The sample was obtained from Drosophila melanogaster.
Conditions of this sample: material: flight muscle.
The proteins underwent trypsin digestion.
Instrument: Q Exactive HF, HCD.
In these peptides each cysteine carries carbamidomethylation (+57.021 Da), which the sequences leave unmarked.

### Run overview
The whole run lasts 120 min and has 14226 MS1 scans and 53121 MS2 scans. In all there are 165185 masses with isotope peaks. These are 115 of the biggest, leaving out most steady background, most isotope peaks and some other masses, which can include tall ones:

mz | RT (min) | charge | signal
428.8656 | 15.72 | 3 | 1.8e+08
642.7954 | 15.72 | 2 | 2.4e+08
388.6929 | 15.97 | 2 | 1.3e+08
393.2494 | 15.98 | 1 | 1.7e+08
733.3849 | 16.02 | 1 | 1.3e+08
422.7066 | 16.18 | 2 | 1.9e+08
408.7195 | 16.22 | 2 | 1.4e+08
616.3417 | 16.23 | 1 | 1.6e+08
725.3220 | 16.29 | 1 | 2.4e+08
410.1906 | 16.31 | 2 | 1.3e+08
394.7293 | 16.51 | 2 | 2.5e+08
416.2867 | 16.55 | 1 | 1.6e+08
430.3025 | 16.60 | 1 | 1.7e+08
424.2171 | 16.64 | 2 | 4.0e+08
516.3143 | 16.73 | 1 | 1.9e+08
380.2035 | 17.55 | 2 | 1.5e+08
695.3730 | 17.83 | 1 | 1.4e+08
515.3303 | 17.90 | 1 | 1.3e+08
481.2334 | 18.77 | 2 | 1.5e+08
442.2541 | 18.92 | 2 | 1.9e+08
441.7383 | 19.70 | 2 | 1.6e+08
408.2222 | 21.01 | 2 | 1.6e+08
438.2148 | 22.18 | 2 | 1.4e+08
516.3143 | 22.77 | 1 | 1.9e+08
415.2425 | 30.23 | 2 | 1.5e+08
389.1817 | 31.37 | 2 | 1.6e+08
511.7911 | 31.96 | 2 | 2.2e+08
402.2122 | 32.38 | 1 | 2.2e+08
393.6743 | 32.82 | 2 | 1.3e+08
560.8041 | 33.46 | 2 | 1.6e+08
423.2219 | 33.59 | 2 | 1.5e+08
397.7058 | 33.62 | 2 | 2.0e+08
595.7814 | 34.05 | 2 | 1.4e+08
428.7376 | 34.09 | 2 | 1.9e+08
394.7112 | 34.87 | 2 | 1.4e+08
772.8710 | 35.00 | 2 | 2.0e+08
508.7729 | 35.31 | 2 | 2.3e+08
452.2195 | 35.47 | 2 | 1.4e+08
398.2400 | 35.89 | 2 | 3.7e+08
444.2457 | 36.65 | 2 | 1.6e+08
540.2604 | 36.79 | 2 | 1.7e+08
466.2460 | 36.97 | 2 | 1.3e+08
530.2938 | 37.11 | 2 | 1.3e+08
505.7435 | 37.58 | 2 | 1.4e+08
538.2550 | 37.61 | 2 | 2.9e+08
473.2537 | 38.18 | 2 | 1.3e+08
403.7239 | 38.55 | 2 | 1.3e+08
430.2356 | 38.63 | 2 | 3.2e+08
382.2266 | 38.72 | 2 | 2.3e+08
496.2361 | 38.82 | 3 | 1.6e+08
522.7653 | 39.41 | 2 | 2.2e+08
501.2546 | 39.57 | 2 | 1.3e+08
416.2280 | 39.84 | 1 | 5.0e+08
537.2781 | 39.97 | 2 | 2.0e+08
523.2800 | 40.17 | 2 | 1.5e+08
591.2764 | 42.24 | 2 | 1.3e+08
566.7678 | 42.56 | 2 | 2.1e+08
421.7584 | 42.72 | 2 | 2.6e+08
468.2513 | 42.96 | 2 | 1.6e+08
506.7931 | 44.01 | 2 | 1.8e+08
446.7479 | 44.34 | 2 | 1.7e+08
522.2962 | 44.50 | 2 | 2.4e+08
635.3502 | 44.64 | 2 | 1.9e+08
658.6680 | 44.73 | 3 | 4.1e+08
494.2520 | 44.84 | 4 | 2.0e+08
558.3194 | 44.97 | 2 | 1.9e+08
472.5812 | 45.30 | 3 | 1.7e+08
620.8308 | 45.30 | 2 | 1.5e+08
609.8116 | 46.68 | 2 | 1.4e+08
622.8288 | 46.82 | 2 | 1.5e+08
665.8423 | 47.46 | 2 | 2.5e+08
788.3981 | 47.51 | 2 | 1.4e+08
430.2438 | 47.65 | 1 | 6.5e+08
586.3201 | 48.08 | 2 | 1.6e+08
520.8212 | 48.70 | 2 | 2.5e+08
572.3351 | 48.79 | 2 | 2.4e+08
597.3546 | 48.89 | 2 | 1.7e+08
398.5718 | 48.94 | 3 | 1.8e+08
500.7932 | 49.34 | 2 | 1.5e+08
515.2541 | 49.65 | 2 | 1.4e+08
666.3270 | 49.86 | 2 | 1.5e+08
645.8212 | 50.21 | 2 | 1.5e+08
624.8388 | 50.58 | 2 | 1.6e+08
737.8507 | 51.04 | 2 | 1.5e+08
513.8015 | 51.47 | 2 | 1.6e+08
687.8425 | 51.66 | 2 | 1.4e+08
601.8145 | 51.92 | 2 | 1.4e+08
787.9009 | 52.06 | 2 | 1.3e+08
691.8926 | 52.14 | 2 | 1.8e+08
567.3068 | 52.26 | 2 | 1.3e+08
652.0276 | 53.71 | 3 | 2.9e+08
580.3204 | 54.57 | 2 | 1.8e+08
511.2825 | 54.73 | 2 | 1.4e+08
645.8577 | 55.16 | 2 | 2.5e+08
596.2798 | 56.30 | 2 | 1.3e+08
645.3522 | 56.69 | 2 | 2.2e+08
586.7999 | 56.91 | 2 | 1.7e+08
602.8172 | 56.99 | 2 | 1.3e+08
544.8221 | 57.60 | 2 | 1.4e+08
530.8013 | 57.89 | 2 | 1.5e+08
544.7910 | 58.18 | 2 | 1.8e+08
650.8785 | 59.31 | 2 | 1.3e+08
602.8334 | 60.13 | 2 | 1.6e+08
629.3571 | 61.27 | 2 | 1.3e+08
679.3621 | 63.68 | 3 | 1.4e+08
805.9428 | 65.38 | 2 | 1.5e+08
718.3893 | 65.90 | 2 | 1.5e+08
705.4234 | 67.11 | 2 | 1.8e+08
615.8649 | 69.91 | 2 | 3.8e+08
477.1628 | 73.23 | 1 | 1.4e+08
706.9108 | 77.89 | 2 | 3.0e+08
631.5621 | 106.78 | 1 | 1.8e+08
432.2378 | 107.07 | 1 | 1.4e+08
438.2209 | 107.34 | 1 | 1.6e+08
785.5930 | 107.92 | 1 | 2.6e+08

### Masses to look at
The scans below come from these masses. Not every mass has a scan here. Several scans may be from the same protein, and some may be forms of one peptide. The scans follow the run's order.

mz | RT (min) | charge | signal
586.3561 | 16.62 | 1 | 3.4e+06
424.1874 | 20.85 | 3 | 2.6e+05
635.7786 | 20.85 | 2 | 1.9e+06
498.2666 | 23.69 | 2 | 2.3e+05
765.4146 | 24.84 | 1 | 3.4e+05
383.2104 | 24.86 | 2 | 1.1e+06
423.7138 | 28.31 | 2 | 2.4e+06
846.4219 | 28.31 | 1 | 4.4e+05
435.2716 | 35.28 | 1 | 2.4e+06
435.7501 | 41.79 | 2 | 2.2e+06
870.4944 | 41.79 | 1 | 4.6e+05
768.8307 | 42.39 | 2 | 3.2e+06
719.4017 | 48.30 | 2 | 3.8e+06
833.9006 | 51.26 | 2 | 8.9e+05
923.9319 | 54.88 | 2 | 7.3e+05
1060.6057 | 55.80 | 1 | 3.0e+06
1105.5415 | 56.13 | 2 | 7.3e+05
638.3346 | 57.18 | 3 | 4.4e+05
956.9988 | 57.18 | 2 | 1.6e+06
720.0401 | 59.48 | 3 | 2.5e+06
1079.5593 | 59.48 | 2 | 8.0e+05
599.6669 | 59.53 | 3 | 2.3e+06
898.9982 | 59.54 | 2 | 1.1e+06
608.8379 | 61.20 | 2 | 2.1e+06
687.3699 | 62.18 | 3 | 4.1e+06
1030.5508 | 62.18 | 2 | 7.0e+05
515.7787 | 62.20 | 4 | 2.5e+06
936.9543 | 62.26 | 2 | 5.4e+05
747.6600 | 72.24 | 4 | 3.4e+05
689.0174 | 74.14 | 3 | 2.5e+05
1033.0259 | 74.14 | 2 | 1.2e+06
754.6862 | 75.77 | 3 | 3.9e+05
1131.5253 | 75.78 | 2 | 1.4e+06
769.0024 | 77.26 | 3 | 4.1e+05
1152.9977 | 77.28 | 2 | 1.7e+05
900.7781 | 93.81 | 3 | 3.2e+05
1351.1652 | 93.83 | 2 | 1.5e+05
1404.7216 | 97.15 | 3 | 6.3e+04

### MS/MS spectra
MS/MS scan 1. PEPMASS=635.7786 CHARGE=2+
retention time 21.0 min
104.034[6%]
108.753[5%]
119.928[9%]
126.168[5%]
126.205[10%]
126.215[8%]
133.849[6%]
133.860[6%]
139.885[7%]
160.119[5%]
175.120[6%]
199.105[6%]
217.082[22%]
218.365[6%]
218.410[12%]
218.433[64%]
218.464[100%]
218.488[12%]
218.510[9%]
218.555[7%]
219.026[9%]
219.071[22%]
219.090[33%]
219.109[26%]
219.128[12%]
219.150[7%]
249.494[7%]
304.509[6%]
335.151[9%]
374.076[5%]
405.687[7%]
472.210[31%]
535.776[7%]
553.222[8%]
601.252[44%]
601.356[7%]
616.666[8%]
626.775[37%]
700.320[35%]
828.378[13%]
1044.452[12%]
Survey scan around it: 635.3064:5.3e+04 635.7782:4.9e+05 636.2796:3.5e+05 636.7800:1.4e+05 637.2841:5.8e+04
Call: EPSEQVEHCR (confidence 99%)
Matched peaks: y1 (175.120), a2 (199.105), y2 (335.151), y6-H2O²⁺ (405.687), y3 (472.210), b5-H2O (553.222), y4 (601.252), parent-H2O²⁺ (626.775), y5 (700.320), y6 (828.378), y8 (1044.452)

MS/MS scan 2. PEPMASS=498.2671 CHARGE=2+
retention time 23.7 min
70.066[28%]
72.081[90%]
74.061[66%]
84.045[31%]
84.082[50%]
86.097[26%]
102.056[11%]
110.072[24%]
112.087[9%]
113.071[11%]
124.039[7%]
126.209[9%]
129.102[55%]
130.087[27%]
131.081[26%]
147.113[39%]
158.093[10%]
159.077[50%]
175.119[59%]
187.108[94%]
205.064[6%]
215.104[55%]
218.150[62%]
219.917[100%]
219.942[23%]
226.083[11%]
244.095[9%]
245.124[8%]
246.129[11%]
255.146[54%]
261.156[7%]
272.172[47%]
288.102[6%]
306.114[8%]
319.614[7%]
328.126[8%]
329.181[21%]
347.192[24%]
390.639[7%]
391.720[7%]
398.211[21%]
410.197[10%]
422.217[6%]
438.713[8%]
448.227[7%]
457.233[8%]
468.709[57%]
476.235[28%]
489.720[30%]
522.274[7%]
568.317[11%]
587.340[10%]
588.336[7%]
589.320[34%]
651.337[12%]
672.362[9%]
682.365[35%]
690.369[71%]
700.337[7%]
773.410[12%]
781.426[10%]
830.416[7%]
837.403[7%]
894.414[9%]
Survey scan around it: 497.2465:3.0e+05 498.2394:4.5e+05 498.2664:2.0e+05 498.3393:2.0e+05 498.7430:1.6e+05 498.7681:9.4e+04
Call: DVVNAVHNK (confidence 99%)
Matched peaks: imm V (72.081), imm K-NH3 (84.082), imm H (110.072), y1-H2O (129.102), y1-NH3 (130.087), y1 (147.113), a2 (187.108), b2 (215.104), y2 (261.156), y3 (398.211), b4-H2O (410.197), internal NAVH (422.217), y5 (568.317), y6 (682.365), y7 (781.426)
Further peaks fit a co-eluting peptide: TGM[Oxidation]TLEEAK/2 at m/z 498.24, with b2 (159.077), y2 (218.150), b3 (306.114), y3 (347.192), y4 (476.235), y5 (589.320), y6 (690.369), y7 (837.403)

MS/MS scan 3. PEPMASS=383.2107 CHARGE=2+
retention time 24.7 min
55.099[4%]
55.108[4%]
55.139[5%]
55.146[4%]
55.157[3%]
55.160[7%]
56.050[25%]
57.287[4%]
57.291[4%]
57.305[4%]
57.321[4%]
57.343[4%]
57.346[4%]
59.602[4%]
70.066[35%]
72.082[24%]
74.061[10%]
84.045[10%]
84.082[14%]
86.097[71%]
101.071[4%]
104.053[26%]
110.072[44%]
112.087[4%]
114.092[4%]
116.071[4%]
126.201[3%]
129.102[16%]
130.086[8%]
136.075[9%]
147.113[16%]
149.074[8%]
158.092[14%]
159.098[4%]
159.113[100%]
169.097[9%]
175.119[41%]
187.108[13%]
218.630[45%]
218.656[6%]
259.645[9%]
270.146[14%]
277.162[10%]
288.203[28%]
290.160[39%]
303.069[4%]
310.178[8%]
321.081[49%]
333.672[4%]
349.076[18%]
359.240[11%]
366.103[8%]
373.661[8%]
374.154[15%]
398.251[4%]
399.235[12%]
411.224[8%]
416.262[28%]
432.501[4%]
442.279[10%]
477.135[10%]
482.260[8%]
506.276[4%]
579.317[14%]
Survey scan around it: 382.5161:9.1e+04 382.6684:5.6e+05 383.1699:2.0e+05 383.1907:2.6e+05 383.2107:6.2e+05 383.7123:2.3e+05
Call: SVPATYK (confidence 99%)
Matched peaks: imm P (70.066), imm V (72.082), imm T (74.061), imm K-NH3 (84.082), y1-H2O (129.102), y1-NH3 (130.086), imm Y (136.075), y1 (147.113), a2 (159.113), b2-H2O (169.097), b2 (187.108), internal PAT (270.146), y5²⁺ (290.160), y2 (310.178), y3 (411.224), y4 (482.260), y5 (579.317)

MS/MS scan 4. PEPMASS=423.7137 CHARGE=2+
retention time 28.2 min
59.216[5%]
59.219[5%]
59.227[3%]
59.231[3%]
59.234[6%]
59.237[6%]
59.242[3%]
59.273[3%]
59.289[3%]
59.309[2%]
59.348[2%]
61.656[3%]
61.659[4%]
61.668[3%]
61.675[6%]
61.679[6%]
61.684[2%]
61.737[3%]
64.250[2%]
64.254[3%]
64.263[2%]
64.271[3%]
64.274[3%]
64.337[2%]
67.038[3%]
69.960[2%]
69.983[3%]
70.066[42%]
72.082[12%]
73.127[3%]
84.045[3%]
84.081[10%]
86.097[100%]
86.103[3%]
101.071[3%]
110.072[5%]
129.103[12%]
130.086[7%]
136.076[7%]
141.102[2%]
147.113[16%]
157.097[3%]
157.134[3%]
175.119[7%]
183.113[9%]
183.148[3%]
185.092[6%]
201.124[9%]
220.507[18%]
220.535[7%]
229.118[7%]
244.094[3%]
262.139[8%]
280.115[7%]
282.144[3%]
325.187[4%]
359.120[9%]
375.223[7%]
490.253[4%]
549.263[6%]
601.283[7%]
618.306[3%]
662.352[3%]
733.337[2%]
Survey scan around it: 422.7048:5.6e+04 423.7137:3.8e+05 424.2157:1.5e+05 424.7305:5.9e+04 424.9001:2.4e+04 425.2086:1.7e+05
Call: LDQDLDK (confidence 99%)
Matched peaks: imm Q-NH3 (84.045), imm K-NH3 (84.081), imm L/I (86.097), imm Q (101.071), y1-H2O (129.103), y1-NH3 (130.086), y1 (147.113), a2 (201.124), b2 (229.118), y2 (262.139), internal DQD (359.120), y3 (375.223), y4 (490.253), y5-NH3 (601.283), y5 (618.306), y6 (733.337)

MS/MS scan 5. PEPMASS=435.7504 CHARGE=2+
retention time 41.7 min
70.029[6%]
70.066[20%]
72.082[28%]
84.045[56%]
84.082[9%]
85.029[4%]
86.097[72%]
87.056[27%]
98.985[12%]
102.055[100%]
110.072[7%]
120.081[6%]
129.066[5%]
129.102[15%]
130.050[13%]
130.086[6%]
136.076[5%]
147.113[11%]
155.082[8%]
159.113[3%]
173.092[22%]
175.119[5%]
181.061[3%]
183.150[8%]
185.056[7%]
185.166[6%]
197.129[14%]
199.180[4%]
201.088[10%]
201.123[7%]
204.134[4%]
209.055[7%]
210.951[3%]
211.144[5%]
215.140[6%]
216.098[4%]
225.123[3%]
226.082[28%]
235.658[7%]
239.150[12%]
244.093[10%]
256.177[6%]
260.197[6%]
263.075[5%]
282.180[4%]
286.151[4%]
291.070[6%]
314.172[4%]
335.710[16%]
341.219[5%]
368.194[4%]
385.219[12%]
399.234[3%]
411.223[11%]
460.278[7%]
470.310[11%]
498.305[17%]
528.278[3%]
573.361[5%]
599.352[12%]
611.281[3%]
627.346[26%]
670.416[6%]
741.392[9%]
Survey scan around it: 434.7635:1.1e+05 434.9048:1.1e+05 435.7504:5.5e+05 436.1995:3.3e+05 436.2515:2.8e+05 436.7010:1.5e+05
Call: AEPLAEIK (confidence 95%)
Matched peaks: imm P (70.066), imm E-H2O (84.045), imm K-NH3 (84.082), imm L/I (86.097), imm E (102.055), y1-H2O (129.102), y1-NH3 (130.086), y1 (147.113), a2 (173.092), b2 (201.088), y2 (260.197), internal PLA (282.180), internal LAE (314.172), y6²⁺ (335.710), b4 (411.223), y4 (460.278), y5 (573.361), y6 (670.416)

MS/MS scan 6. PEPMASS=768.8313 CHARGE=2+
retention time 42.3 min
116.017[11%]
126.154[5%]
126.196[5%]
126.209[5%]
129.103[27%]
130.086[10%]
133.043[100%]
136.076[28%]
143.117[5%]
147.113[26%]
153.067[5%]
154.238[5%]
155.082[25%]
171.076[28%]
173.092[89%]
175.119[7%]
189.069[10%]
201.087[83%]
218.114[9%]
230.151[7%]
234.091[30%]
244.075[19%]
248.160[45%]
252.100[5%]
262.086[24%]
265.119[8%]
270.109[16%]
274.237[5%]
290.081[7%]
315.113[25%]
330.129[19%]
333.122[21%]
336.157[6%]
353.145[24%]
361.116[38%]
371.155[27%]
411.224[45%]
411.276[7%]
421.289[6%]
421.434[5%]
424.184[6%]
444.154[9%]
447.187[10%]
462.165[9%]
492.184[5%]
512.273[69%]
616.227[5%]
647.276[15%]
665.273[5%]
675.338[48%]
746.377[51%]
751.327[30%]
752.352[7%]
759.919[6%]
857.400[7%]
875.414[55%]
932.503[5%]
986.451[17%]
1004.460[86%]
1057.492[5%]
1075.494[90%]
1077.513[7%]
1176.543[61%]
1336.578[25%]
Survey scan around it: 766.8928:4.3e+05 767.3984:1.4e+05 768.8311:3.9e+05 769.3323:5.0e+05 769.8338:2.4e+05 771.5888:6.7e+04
Call: AECTAEEAYTYTK (confidence 99%)
Matched peaks: y1-H2O (129.103), y1-NH3 (130.086), imm C(cam) (133.043), imm Y (136.076), y1 (147.113), a2 (173.092), b2 (201.087), y2-H2O (230.151), internal CT-CO (234.091), internal CT-H2O (244.075), y2 (248.160), internal CT (262.086), internal YT (265.119), internal EC (290.081), internal AEE (330.129), a3 (333.122), internal AYT (336.157), b3 (361.116), y3 (411.224), b4-H2O (444.154), b4 (462.165), y4 (512.273), y5 (675.338), y6 (746.377), y7-H2O (857.400), y7 (875.414), y8-H2O (986.451), y8 (1004.460), y9-H2O (1057.492), y9 (1075.494), y10 (1176.543), y11 (1336.578)

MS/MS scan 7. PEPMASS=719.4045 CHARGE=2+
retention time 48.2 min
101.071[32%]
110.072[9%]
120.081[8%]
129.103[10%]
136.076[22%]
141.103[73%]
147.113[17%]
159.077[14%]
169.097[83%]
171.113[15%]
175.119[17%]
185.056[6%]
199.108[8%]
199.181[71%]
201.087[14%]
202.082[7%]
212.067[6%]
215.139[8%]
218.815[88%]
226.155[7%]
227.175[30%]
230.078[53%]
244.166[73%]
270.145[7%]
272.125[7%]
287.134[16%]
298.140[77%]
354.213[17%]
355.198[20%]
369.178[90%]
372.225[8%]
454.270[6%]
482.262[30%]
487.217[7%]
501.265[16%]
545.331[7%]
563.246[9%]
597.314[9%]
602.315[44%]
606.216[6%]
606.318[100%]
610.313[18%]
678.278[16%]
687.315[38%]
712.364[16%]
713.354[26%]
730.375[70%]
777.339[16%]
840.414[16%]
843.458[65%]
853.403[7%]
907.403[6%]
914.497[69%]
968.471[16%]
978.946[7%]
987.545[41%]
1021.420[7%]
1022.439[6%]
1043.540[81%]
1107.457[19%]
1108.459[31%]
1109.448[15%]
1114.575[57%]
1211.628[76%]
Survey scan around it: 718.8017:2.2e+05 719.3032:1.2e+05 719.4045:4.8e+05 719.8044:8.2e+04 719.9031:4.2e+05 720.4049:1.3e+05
Call: ILPAEAIQTEQPK (confidence 99%)
Matched peaks: imm Q (101.071), y1-H2O (129.103), internal PA-CO (141.103), y1 (147.113), internal PA (169.097), a2 (199.181), internal AE (201.087), y2-H2O (226.155), b2 (227.175), y2 (244.166), internal AEA (272.125), internal PAE (298.140), y3-H2O (354.213), y3-NH3 (355.198), internal PAEA (369.178), y3 (372.225), internal PAEAI (482.262), internal QTEQ (487.217), y4 (501.265), y11-H2O²⁺ (597.314), y5 (602.315), y11²⁺ (606.318), y6-H2O (712.364), y6-NH3 (713.354), y6 (730.375), y7 (843.458), y8 (914.497), y9 (1043.540), y10 (1114.575), y11 (1211.628)

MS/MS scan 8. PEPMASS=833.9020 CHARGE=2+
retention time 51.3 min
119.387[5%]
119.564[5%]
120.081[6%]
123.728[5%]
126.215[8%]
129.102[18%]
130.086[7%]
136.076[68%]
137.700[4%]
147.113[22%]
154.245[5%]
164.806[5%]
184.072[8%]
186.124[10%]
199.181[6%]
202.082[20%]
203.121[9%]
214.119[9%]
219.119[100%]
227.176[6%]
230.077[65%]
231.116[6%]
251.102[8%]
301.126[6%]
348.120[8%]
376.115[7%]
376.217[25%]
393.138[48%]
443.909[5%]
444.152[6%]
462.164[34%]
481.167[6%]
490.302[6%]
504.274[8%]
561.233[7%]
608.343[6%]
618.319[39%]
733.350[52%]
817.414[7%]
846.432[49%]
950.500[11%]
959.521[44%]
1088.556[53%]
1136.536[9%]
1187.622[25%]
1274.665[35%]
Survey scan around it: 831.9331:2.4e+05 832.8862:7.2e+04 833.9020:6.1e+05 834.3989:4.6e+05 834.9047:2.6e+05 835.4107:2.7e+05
Call: NDYSVELIDNQGATK (confidence 99%)
Matched peaks: y1-H2O (129.102), y1-NH3 (130.086), imm Y (136.076), y1 (147.113), internal LI-CO (199.181), a2 (202.082), internal LI (227.176), b2 (230.077), internal YS (251.102), b3-NH3 (376.115), y4 (376.217), b3 (393.138), b4-H2O (462.164), y5 (504.274), b5-H2O (561.233), y6 (618.319), y7 (733.350), y8 (846.432), y9 (959.521), y10 (1088.556), y11 (1187.622), y12 (1274.665)

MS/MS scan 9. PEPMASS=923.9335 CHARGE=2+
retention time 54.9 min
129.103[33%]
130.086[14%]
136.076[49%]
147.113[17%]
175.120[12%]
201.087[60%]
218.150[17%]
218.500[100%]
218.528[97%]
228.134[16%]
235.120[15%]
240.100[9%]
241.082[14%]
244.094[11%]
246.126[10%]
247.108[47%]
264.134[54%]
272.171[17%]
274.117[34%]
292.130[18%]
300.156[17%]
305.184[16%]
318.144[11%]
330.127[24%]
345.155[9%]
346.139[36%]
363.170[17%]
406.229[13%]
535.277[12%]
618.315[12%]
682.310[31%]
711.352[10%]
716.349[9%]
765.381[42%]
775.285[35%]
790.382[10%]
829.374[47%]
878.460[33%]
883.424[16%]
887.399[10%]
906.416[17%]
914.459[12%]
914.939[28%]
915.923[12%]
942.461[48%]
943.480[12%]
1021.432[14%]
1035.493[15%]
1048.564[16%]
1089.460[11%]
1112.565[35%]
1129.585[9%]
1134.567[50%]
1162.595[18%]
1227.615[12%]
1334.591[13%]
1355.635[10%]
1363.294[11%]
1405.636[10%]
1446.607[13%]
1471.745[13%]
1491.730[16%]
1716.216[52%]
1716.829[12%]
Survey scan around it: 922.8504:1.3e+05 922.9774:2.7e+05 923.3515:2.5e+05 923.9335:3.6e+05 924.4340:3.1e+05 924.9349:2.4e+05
Call: QYAEENGLLFM[Oxidation]ETSAK (confidence 99%)
Matched peaks: y1-H2O (129.103), y1-NH3 (130.086), imm Y (136.076), y1 (147.113), y2 (218.150), a2 (264.134), b2-H2O (274.117), b2 (292.130), y3 (305.184), internal AEE (330.127), b3-H2O (345.155), b3-NH3 (346.139), b3 (363.170), y4 (406.229), y5 (535.277), y6 (682.310), y7-CH4SO (765.381), b7-NH3 (775.285), y7 (829.374), y8-CH4SO (878.460), b8-H2O (887.399), parent-H2O²⁺ (914.939), y8 (942.461), y10-CH4SO (1048.564), y10 (1112.565), y12 (1355.635), y14-CH4SO (1491.730)

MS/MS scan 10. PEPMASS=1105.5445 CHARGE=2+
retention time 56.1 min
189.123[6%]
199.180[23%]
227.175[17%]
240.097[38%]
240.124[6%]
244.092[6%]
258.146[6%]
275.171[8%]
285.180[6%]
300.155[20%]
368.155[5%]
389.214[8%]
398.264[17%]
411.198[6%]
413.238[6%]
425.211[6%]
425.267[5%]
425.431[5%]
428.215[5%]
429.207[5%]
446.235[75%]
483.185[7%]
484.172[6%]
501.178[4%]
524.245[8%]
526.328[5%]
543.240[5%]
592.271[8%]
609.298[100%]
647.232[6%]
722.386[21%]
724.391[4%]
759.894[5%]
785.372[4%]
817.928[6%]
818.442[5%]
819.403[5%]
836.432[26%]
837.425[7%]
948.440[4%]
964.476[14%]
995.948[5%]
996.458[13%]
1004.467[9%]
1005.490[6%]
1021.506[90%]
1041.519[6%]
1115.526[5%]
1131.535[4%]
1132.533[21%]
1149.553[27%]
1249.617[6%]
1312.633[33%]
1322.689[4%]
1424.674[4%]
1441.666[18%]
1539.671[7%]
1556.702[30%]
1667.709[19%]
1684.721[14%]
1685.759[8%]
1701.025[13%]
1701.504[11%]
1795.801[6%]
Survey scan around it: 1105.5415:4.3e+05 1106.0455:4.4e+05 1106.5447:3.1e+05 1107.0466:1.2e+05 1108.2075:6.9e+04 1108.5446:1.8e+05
Call: unidentified

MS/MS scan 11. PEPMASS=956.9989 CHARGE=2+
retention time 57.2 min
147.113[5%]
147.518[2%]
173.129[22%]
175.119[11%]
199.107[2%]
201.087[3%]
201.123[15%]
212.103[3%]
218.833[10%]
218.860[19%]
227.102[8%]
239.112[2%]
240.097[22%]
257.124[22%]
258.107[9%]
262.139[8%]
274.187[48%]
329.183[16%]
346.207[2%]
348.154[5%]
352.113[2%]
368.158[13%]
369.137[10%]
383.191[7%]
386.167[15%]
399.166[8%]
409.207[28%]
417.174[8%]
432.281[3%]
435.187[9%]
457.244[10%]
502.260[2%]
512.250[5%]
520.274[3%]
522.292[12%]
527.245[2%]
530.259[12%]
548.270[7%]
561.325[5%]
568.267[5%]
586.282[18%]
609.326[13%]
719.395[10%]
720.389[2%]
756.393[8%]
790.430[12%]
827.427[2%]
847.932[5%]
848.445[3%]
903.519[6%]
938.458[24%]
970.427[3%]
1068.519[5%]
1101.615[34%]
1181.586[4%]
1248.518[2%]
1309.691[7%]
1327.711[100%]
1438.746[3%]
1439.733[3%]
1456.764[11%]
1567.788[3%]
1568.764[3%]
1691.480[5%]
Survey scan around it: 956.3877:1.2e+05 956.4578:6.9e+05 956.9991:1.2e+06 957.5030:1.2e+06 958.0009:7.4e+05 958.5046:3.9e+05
Call: SIQQEPEPTLASAETALK (confidence 99%)
Matched peaks: y1 (147.113), a2 (173.129), internal PT (199.107), internal AE (201.087), b2 (201.123), internal EP (227.102), internal QE-H2O (240.097), internal QQ (257.124), internal QE (258.107), b3 (329.183), internal QQE-H2O (368.158), internal QQE (386.167), y4 (432.281), b4 (457.244), y5 (561.325), b5-H2O (568.267), b5 (586.282), internal PEPTLA (609.326), y7 (719.395), y8 (790.430), y16-H2O²⁺ (847.932), y9 (903.519), y11 (1101.615), y13-H2O (1309.691), y13 (1327.711), y14-H2O (1438.746), y14-NH3 (1439.733), y14 (1456.764), y15-NH3 (1567.788)

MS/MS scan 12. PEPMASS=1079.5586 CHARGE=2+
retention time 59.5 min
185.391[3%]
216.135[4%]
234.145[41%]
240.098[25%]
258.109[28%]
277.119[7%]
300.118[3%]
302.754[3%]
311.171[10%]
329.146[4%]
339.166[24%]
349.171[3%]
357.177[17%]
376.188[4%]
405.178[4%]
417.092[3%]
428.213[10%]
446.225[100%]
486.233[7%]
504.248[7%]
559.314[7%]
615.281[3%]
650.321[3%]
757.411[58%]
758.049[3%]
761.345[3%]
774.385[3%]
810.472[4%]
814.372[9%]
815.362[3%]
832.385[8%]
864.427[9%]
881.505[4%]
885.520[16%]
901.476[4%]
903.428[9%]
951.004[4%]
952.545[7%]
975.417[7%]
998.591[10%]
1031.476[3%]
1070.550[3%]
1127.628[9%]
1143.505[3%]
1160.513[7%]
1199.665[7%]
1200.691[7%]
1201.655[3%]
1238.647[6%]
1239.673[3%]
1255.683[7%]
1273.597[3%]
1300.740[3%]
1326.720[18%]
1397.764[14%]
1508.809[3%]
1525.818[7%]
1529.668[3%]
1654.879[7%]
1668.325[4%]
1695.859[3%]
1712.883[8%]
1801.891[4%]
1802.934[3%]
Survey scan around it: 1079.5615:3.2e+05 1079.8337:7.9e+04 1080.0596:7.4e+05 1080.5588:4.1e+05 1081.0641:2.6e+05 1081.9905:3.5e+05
Call: EQVFEQAAQELKPTIPDSK (confidence 99%)
Matched peaks: y2-H2O (216.135), y2 (234.145), b2-H2O (240.098), b2 (258.109), internal FE (277.119), internal PDS (300.118), internal EQA (329.146), b3-H2O (339.166), y3 (349.171), b3 (357.177), internal VFE (376.188), internal FEQ (405.178), y4-H2O (428.213), y4 (446.225), b4-H2O (486.233), b4 (504.248), y5 (559.314), b5-H2O (615.281), y7 (757.411), b6 (761.345), b7-H2O (814.372), b7-NH3 (815.362), b7 (832.385), y8 (885.520), y16²⁺ (901.476), b8 (903.428), y17²⁺ (951.004), y9 (998.591), b9 (1031.476), parent-H2O²⁺ (1070.550), y10 (1127.628), b10-NH3 (1143.505), b10 (1160.513), y11-NH3 (1238.647), y11 (1255.683), b11 (1273.597), y12 (1326.720), y13 (1397.764), y14-NH3 (1508.809), y14 (1525.818), y15 (1654.879), b15-NH3 (1695.859), b15 (1712.883)

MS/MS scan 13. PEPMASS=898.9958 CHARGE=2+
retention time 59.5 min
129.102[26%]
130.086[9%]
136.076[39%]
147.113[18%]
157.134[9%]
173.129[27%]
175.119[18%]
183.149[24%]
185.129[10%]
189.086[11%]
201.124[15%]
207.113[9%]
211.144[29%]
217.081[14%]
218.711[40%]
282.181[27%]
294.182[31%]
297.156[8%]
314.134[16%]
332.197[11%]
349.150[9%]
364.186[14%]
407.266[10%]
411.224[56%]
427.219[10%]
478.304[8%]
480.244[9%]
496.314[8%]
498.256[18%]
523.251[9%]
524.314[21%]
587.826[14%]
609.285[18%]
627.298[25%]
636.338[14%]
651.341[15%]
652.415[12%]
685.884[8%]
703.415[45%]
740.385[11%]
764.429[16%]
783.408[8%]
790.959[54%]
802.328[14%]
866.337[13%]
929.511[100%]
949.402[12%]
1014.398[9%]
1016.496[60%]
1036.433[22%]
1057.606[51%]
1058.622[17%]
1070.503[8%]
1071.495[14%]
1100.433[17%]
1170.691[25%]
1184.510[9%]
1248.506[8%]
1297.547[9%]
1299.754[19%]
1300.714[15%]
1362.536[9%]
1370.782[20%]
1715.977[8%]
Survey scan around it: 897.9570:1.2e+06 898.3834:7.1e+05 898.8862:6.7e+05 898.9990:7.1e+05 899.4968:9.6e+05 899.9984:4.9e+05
Call: SEPLAEIKPEPQALFK (confidence 99%)
Matched peaks: y1-H2O (129.102), y1-NH3 (130.086), y1 (147.113), internal LA-CO (157.134), internal PL-CO (183.149), internal LA (185.129), a2 (189.086), internal PL (211.144), b2 (217.081), internal PLA (282.181), y2 (294.182), internal PQA (297.156), b3 (314.134), internal ALF (332.197), y3 (407.266), internal EPLA (411.224), b4 (427.219), y4 (478.304), b5-H2O (480.244), b5 (498.256), internal PEPQA (523.251), b6-H2O (609.285), b6 (627.298), internal PEPQAL (636.338), b12-H2O²⁺ (651.341), y12²⁺ (685.884), y6 (703.415), b7 (740.385), y14²⁺ (790.959), y8 (929.511), y9 (1057.606), y10 (1170.691), y12 (1370.782)

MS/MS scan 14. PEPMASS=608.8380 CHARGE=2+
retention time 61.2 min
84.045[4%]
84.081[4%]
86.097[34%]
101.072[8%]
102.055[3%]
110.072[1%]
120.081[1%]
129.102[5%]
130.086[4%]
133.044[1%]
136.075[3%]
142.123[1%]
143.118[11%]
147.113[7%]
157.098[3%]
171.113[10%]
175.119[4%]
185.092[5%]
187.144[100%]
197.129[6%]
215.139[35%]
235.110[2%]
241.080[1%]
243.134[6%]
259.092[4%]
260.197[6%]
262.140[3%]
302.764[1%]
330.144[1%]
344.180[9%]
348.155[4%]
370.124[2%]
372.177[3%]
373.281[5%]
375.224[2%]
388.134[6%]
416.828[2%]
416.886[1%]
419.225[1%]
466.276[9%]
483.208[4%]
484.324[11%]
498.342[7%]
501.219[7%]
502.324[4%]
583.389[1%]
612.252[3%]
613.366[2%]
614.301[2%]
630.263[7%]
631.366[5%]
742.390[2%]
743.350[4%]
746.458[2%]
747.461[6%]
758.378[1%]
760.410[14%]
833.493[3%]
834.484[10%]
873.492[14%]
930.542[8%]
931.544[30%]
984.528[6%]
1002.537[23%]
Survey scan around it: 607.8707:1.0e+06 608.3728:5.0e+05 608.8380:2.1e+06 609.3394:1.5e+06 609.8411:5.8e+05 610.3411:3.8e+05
Call: TLEIEEEILK (confidence 99%)
Matched peaks: imm E-H2O (84.045), imm K-NH3 (84.081), imm L/I (86.097), imm E (102.055), y1-H2O (129.102), y1-NH3 (130.086), y1 (147.113), a2 (187.144), b2-H2O (197.129), b2 (215.139), internal EE-H2O (241.080), internal LE (243.134), internal EE (259.092), y2 (260.197), b3 (344.180), internal EEE-H2O (370.124), internal EIE (372.177), y3 (373.281), internal EEE (388.134), internal EIEE (501.219), y4 (502.324), y5 (631.366), y6 (760.410), y7 (873.492), y8-H2O (984.528), y8 (1002.537)
Further peaks fit a co-eluting peptide: AVIPSYVPLVR/2 at m/z 607.37, with b2 (171.113), y1 (175.119), y4 (484.324), y5 (583.389), y6 (746.458), y7 (833.493), y8 (930.542)

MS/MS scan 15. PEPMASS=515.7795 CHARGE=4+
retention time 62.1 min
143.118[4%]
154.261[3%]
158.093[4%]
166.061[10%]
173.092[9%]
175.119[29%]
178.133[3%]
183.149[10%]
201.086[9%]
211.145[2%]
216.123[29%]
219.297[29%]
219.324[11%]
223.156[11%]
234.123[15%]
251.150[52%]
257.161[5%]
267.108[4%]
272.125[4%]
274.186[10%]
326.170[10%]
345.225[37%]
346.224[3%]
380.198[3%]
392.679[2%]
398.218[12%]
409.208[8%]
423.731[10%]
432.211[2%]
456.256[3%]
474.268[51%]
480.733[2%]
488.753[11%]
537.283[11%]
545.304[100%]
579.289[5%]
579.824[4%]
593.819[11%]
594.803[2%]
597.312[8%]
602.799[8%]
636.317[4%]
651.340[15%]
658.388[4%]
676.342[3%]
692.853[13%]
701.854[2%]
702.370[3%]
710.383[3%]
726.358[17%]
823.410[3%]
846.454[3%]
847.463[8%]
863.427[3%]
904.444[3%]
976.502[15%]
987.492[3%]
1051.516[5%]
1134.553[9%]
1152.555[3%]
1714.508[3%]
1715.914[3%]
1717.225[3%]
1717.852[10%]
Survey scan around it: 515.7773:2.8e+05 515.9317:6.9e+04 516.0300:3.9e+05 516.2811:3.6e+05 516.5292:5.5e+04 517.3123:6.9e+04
Call: LHFAQLHEPIDTLAEAVR (confidence 99%)
Matched peaks: y1-NH3 (158.093), internal AE-CO (173.092), y1 (175.119), internal PI-CO (183.149), internal AE (201.086), internal PI (211.145), a2 (223.156), b2 (251.150), y2-NH3 (257.161), internal HE (267.108), internal AEA (272.125), y2 (274.186), b8³⁺ (326.170), y3 (345.225), b3 (398.218), y4-H2O (456.256), y4 (474.268), b8²⁺ (488.753), b9²⁺ (537.283), y5 (545.304), b10²⁺ (593.819), b5 (597.312), b11²⁺ (651.340), y6 (658.388), b12-H2O²⁺ (692.853), b12²⁺ (701.854), b7 (847.463), b8 (976.502)

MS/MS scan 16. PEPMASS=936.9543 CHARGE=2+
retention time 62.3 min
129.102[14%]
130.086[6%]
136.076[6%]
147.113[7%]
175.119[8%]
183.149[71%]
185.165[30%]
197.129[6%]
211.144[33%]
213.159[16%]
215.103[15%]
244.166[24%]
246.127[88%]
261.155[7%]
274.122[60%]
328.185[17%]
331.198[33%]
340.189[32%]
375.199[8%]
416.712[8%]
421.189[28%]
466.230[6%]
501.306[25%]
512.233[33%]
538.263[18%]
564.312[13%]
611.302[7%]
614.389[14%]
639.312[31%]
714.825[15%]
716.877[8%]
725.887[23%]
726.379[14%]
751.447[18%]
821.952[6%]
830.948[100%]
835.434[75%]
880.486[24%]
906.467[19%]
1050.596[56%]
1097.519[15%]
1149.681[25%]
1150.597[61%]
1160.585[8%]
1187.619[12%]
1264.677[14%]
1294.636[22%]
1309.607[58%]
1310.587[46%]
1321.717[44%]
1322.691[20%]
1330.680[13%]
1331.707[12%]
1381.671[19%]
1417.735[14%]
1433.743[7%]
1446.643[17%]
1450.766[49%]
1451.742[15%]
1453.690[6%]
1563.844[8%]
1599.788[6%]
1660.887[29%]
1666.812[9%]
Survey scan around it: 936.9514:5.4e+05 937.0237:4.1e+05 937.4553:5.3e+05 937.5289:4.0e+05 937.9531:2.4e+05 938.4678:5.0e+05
Call: CIFASGSPFAPVTYNNK (confidence 99%)
Matched peaks: y1-H2O (129.102), y1-NH3 (130.086), imm Y (136.076), y1 (147.113), a2 (246.127), y2 (261.155), b2 (274.122), y3 (375.199), b3 (421.189), y4 (538.263), y5 (639.312), y7 (835.434), y8 (906.467), y10 (1150.597), y12 (1294.636), y13 (1381.671), y15 (1599.788)

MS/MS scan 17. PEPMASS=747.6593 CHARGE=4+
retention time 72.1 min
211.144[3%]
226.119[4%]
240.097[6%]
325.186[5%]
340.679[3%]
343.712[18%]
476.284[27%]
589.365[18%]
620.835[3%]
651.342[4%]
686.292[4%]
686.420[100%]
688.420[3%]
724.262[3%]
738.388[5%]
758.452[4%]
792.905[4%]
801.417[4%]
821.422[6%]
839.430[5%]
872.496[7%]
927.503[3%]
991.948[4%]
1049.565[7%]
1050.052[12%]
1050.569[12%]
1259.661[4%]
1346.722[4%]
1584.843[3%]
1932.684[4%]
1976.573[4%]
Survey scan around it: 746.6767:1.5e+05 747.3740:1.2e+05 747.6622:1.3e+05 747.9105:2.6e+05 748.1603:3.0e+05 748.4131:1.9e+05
Call: LPQVYHTPVVDVVHGPLYTWPISTIR (confidence 90%)
Matched peaks: b2 (211.144), internal PQ (226.119), internal PQV (325.186), y6²⁺ (343.712), y4 (476.284), y5 (589.365), y6 (686.420), b6 (738.388), b7-H2O (821.422), b7 (839.430), y7 (872.496), y16²⁺ (927.503), b19-H2O²⁺ (1049.565), b19-NH3²⁺ (1050.052), y11 (1346.722), b14 (1584.843)

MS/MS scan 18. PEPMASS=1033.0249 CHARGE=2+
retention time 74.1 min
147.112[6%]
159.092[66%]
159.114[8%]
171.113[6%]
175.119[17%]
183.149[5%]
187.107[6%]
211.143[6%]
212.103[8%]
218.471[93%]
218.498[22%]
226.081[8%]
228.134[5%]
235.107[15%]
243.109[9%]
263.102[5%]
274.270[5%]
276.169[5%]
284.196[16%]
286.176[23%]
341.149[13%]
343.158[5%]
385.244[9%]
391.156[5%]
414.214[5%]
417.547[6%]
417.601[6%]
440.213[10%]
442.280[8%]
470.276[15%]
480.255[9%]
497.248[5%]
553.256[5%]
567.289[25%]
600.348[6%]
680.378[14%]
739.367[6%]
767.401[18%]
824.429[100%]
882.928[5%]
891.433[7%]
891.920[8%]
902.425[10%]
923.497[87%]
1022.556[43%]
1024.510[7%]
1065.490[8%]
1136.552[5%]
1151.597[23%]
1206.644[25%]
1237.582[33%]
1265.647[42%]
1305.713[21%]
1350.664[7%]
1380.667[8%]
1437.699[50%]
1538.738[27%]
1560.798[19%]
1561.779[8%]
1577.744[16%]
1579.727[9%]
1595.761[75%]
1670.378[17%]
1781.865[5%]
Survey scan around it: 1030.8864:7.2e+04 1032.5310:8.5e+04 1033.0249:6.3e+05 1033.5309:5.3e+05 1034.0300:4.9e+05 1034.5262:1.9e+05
Call: LGLWGTGDNEVVGSLSGFTR (confidence 99%)
Matched peaks: imm W (159.092), b2 (171.113), y1 (175.119), y2 (276.169), b3 (284.196), internal GLWG (414.214), a4 (442.280), b4 (470.276), y4 (480.255), y5 (567.289), y6 (680.378), y7 (767.401), y8 (824.429), y17-NH3²⁺ (882.928), y17²⁺ (891.433), y9 (923.497), y10 (1022.556), parent-NH3²⁺ (1024.510), y11 (1151.597), y12 (1265.647), y13 (1380.667), y14 (1437.699), y15 (1538.738), y16-H2O (1577.744), y16 (1595.761), y17 (1781.865)
Further peaks fit a co-eluting peptide: DFQNPLITAYYSVDYQK/2 at m/z 1032.99, with y1 (147.112), b2 (263.102), y6 (739.367), y7 (902.425), y8 (1065.490), y10 (1237.582), y11 (1350.664), y13 (1560.798)

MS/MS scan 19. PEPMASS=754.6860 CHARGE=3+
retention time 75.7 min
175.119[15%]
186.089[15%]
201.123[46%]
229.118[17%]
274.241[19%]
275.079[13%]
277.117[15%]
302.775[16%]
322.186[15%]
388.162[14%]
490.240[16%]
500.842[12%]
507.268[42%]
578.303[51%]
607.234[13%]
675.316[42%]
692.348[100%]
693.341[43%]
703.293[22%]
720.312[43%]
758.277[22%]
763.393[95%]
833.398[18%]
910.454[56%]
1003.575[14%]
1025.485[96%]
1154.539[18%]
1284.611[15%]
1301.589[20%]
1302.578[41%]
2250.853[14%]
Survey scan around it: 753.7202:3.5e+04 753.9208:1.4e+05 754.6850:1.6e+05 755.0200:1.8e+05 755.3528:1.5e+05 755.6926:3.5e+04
Call: FGQNCLIQFEDFANANAFR (confidence 99%)
Matched peaks: y1 (175.119), internal GQ (186.089), internal NC (275.079), internal FE (277.117), y2 (322.186), internal NCL (388.162), y4-NH3 (490.240), y4 (507.268), y5 (578.303), b5 (607.234), y6-NH3 (675.316), y6 (692.348), b6-NH3 (703.293), b6 (720.312), y7 (763.393), b7 (833.398), y8 (910.454), y9 (1025.485), y10 (1154.539), y11 (1301.589)

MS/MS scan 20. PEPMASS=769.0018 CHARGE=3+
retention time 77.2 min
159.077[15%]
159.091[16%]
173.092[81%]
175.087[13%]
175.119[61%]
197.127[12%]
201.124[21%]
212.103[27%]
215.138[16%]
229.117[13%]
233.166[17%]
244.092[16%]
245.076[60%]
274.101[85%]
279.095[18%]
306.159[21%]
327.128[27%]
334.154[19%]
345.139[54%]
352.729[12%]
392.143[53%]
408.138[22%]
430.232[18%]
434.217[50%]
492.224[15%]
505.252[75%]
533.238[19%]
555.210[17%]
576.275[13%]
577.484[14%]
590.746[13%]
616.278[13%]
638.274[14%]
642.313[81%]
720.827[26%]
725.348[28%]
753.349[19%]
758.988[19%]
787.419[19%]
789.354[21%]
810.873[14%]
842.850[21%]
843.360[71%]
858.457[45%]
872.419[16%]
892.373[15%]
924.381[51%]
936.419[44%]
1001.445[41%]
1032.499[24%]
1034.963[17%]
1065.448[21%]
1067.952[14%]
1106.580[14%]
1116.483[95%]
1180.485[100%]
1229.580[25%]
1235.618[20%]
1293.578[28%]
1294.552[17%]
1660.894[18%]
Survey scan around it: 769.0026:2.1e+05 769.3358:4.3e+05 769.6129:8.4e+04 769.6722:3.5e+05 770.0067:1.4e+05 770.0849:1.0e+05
Call: ATGDLYDEFIDEFM[Oxidation]HACVR (confidence 99%)
Matched peaks: internal TG (159.077), b2 (173.092), y1 (175.119), internal DL-CO (201.124), b3-H2O (212.103), internal DL (229.117), internal DE (245.076), internal TGD (274.101), internal YD (279.095), b4-H2O (327.128), b4 (345.139), internal DEF (392.143), internal YDE (408.138), y3 (434.217), y4 (505.252), y8²⁺ (533.238), internal YDEF (555.210), y9²⁺ (590.746), y10-H2O²⁺ (638.274), y5 (642.313), y11²⁺ (720.827), y6-CH4SO (725.348), y6 (789.354), y13²⁺ (842.850), y7-CH4SO (872.419), y14²⁺ (924.381), y7 (936.419), y8 (1065.448), y9-CH4SO (1116.483), y9 (1180.485), y10 (1293.578)

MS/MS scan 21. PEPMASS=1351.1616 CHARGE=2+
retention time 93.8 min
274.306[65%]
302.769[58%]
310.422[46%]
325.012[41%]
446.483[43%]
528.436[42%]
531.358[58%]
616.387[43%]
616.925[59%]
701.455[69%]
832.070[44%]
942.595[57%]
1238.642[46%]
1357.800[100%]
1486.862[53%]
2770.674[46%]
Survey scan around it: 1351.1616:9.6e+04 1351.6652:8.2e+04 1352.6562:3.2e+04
Call: DSFCTFNDDIQGTASVAVAGLLASLK at M+1 (confidence 25%); alternatively DSFCTFNDDIQ[Deamidated]GTASVAVAGLLASLK (confidence 25%); alternatively DSFCTFN[Deamidated]DDIQGTASVAVAGLLASLK (confidence 10%); alternatively another sequence or form (confidence 40%)
Matched peaks under the best match: y5 (531.358), y7 (701.455), y10 (942.595), y15 (1357.800)

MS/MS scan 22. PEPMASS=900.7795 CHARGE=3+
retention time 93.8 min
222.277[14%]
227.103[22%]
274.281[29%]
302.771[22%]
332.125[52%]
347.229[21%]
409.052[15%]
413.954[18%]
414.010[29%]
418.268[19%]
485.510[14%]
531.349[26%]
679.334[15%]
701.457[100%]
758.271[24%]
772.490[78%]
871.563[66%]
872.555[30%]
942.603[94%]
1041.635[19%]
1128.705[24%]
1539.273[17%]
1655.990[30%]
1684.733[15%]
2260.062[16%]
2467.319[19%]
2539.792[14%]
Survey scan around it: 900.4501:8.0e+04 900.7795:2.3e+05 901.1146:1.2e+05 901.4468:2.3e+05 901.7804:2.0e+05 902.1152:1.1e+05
Call: DSFCTFNDDIQGTASVAVAGLLASLK (confidence 90%)
Matched peaks: b3-H2O (332.125), y3 (347.229), y4 (418.268), y5 (531.349), y7 (701.457), b6 (758.271), y8 (772.490), y9 (871.563), y10 (942.603), y12 (1128.705)

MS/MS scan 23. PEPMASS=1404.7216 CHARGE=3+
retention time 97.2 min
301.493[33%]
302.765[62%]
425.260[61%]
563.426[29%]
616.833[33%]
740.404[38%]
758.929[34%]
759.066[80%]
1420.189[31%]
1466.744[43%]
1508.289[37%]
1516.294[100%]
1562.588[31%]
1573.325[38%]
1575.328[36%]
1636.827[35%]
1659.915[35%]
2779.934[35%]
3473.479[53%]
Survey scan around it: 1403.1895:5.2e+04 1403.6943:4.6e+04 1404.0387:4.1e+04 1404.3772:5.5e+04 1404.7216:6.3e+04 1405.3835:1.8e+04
Call: not identified

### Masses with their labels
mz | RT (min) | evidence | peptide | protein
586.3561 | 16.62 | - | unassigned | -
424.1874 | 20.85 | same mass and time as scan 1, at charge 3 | EPSEQVEHCR | Men
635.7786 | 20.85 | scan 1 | EPSEQVEHCR | Men
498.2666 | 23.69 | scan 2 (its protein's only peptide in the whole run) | DVVNAVHNK | GM01209p (Q95SF0) (rests on one peptide)
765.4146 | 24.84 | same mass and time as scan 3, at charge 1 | SVPATYK | Men
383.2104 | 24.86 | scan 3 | SVPATYK | Men
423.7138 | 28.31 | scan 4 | LDQDLDK | Men
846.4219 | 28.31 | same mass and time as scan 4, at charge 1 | LDQDLDK | Men
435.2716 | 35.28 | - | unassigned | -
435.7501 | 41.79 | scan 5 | AEPLAEIK | LP22661p (Q5BI82)
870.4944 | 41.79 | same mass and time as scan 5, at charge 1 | AEPLAEIK | LP22661p (Q5BI82)
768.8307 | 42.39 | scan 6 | AECTAEEAYTYTK | Men
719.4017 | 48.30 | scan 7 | ILPAEAIQTEQPK | LP22661p (Q5BI82)
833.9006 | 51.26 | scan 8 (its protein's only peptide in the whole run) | NDYSVELIDNQGATK | IP05946p (Q4QPZ8) (rests on one peptide)
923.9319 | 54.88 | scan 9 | QYAEENGLLFM[Oxidation]ETSAK | Rab5
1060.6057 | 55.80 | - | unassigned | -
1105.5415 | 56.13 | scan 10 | unassigned | -
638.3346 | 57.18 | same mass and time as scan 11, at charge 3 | SIQQEPEPTLASAETALK | LP22661p (Q5BI82)
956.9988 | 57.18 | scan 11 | SIQQEPEPTLASAETALK | LP22661p (Q5BI82)
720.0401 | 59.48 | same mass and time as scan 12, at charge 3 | EQVFEQAAQELKPTIPDSK | LP22661p (Q5BI82)
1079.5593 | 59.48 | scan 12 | EQVFEQAAQELKPTIPDSK | LP22661p (Q5BI82)
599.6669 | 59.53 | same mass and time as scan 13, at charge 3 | SEPLAEIKPEPQALFK | LP22661p (Q5BI82)
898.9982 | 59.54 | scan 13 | SEPLAEIKPEPQALFK | LP22661p (Q5BI82)
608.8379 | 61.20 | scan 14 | TLEIEEEILK | LP22661p (Q5BI82)
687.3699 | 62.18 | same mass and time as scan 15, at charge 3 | LHFAQLHEPIDTLAEAVR | Men
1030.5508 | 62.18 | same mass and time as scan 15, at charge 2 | LHFAQLHEPIDTLAEAVR | Men
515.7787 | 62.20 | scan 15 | LHFAQLHEPIDTLAEAVR | Men
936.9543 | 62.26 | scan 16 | CIFASGSPFAPVTYNNK | Men
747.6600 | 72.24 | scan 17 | LPQVYHTPVVDVVHGPLYTWPISTIR | LP22661p (Q5BI82)
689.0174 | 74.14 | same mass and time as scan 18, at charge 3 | LGLWGTGDNEVVGSLSGFTR | Men
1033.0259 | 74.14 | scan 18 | LGLWGTGDNEVVGSLSGFTR | Men
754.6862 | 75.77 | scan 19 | FGQNCLIQFEDFANANAFR | Men
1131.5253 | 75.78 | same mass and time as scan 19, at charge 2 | FGQNCLIQFEDFANANAFR | Men
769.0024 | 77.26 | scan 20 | ATGDLYDEFIDEFM[Oxidation]HACVR | Men
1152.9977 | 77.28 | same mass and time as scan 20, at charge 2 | ATGDLYDEFIDEFM[Oxidation]HACVR | Men
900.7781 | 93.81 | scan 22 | DSFCTFNDDIQGTASVAVAGLLASLK | Men
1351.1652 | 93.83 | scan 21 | DSFCTFNDDIQGTASVAVAGLLASLK at M+1 (only a guess) | Men, if the peptide is right
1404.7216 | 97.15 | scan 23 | unassigned | -

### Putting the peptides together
- Scans 1, 3, 4, 6, 15, 16, 18, 19, 20 and 22: 10 peptides of Malic enzyme (Men, Q9NIW2). These scans cover residues 202-221, 253-262, 268-274, 419-437, 439-457, 464-489, 557-574, 618-630, 633-649 and 756-762 of its 763 residues. Scan 21 may belong here too.
- Scans 5, 7, 11, 12, 13, 14 and 17: 7 peptides of LP22661p (CG13023, Q5BI82). These scans cover residues 183-208, 211-228, 233-240, 249-264, 307-325, 344-353 and 386-398 of its 411 residues.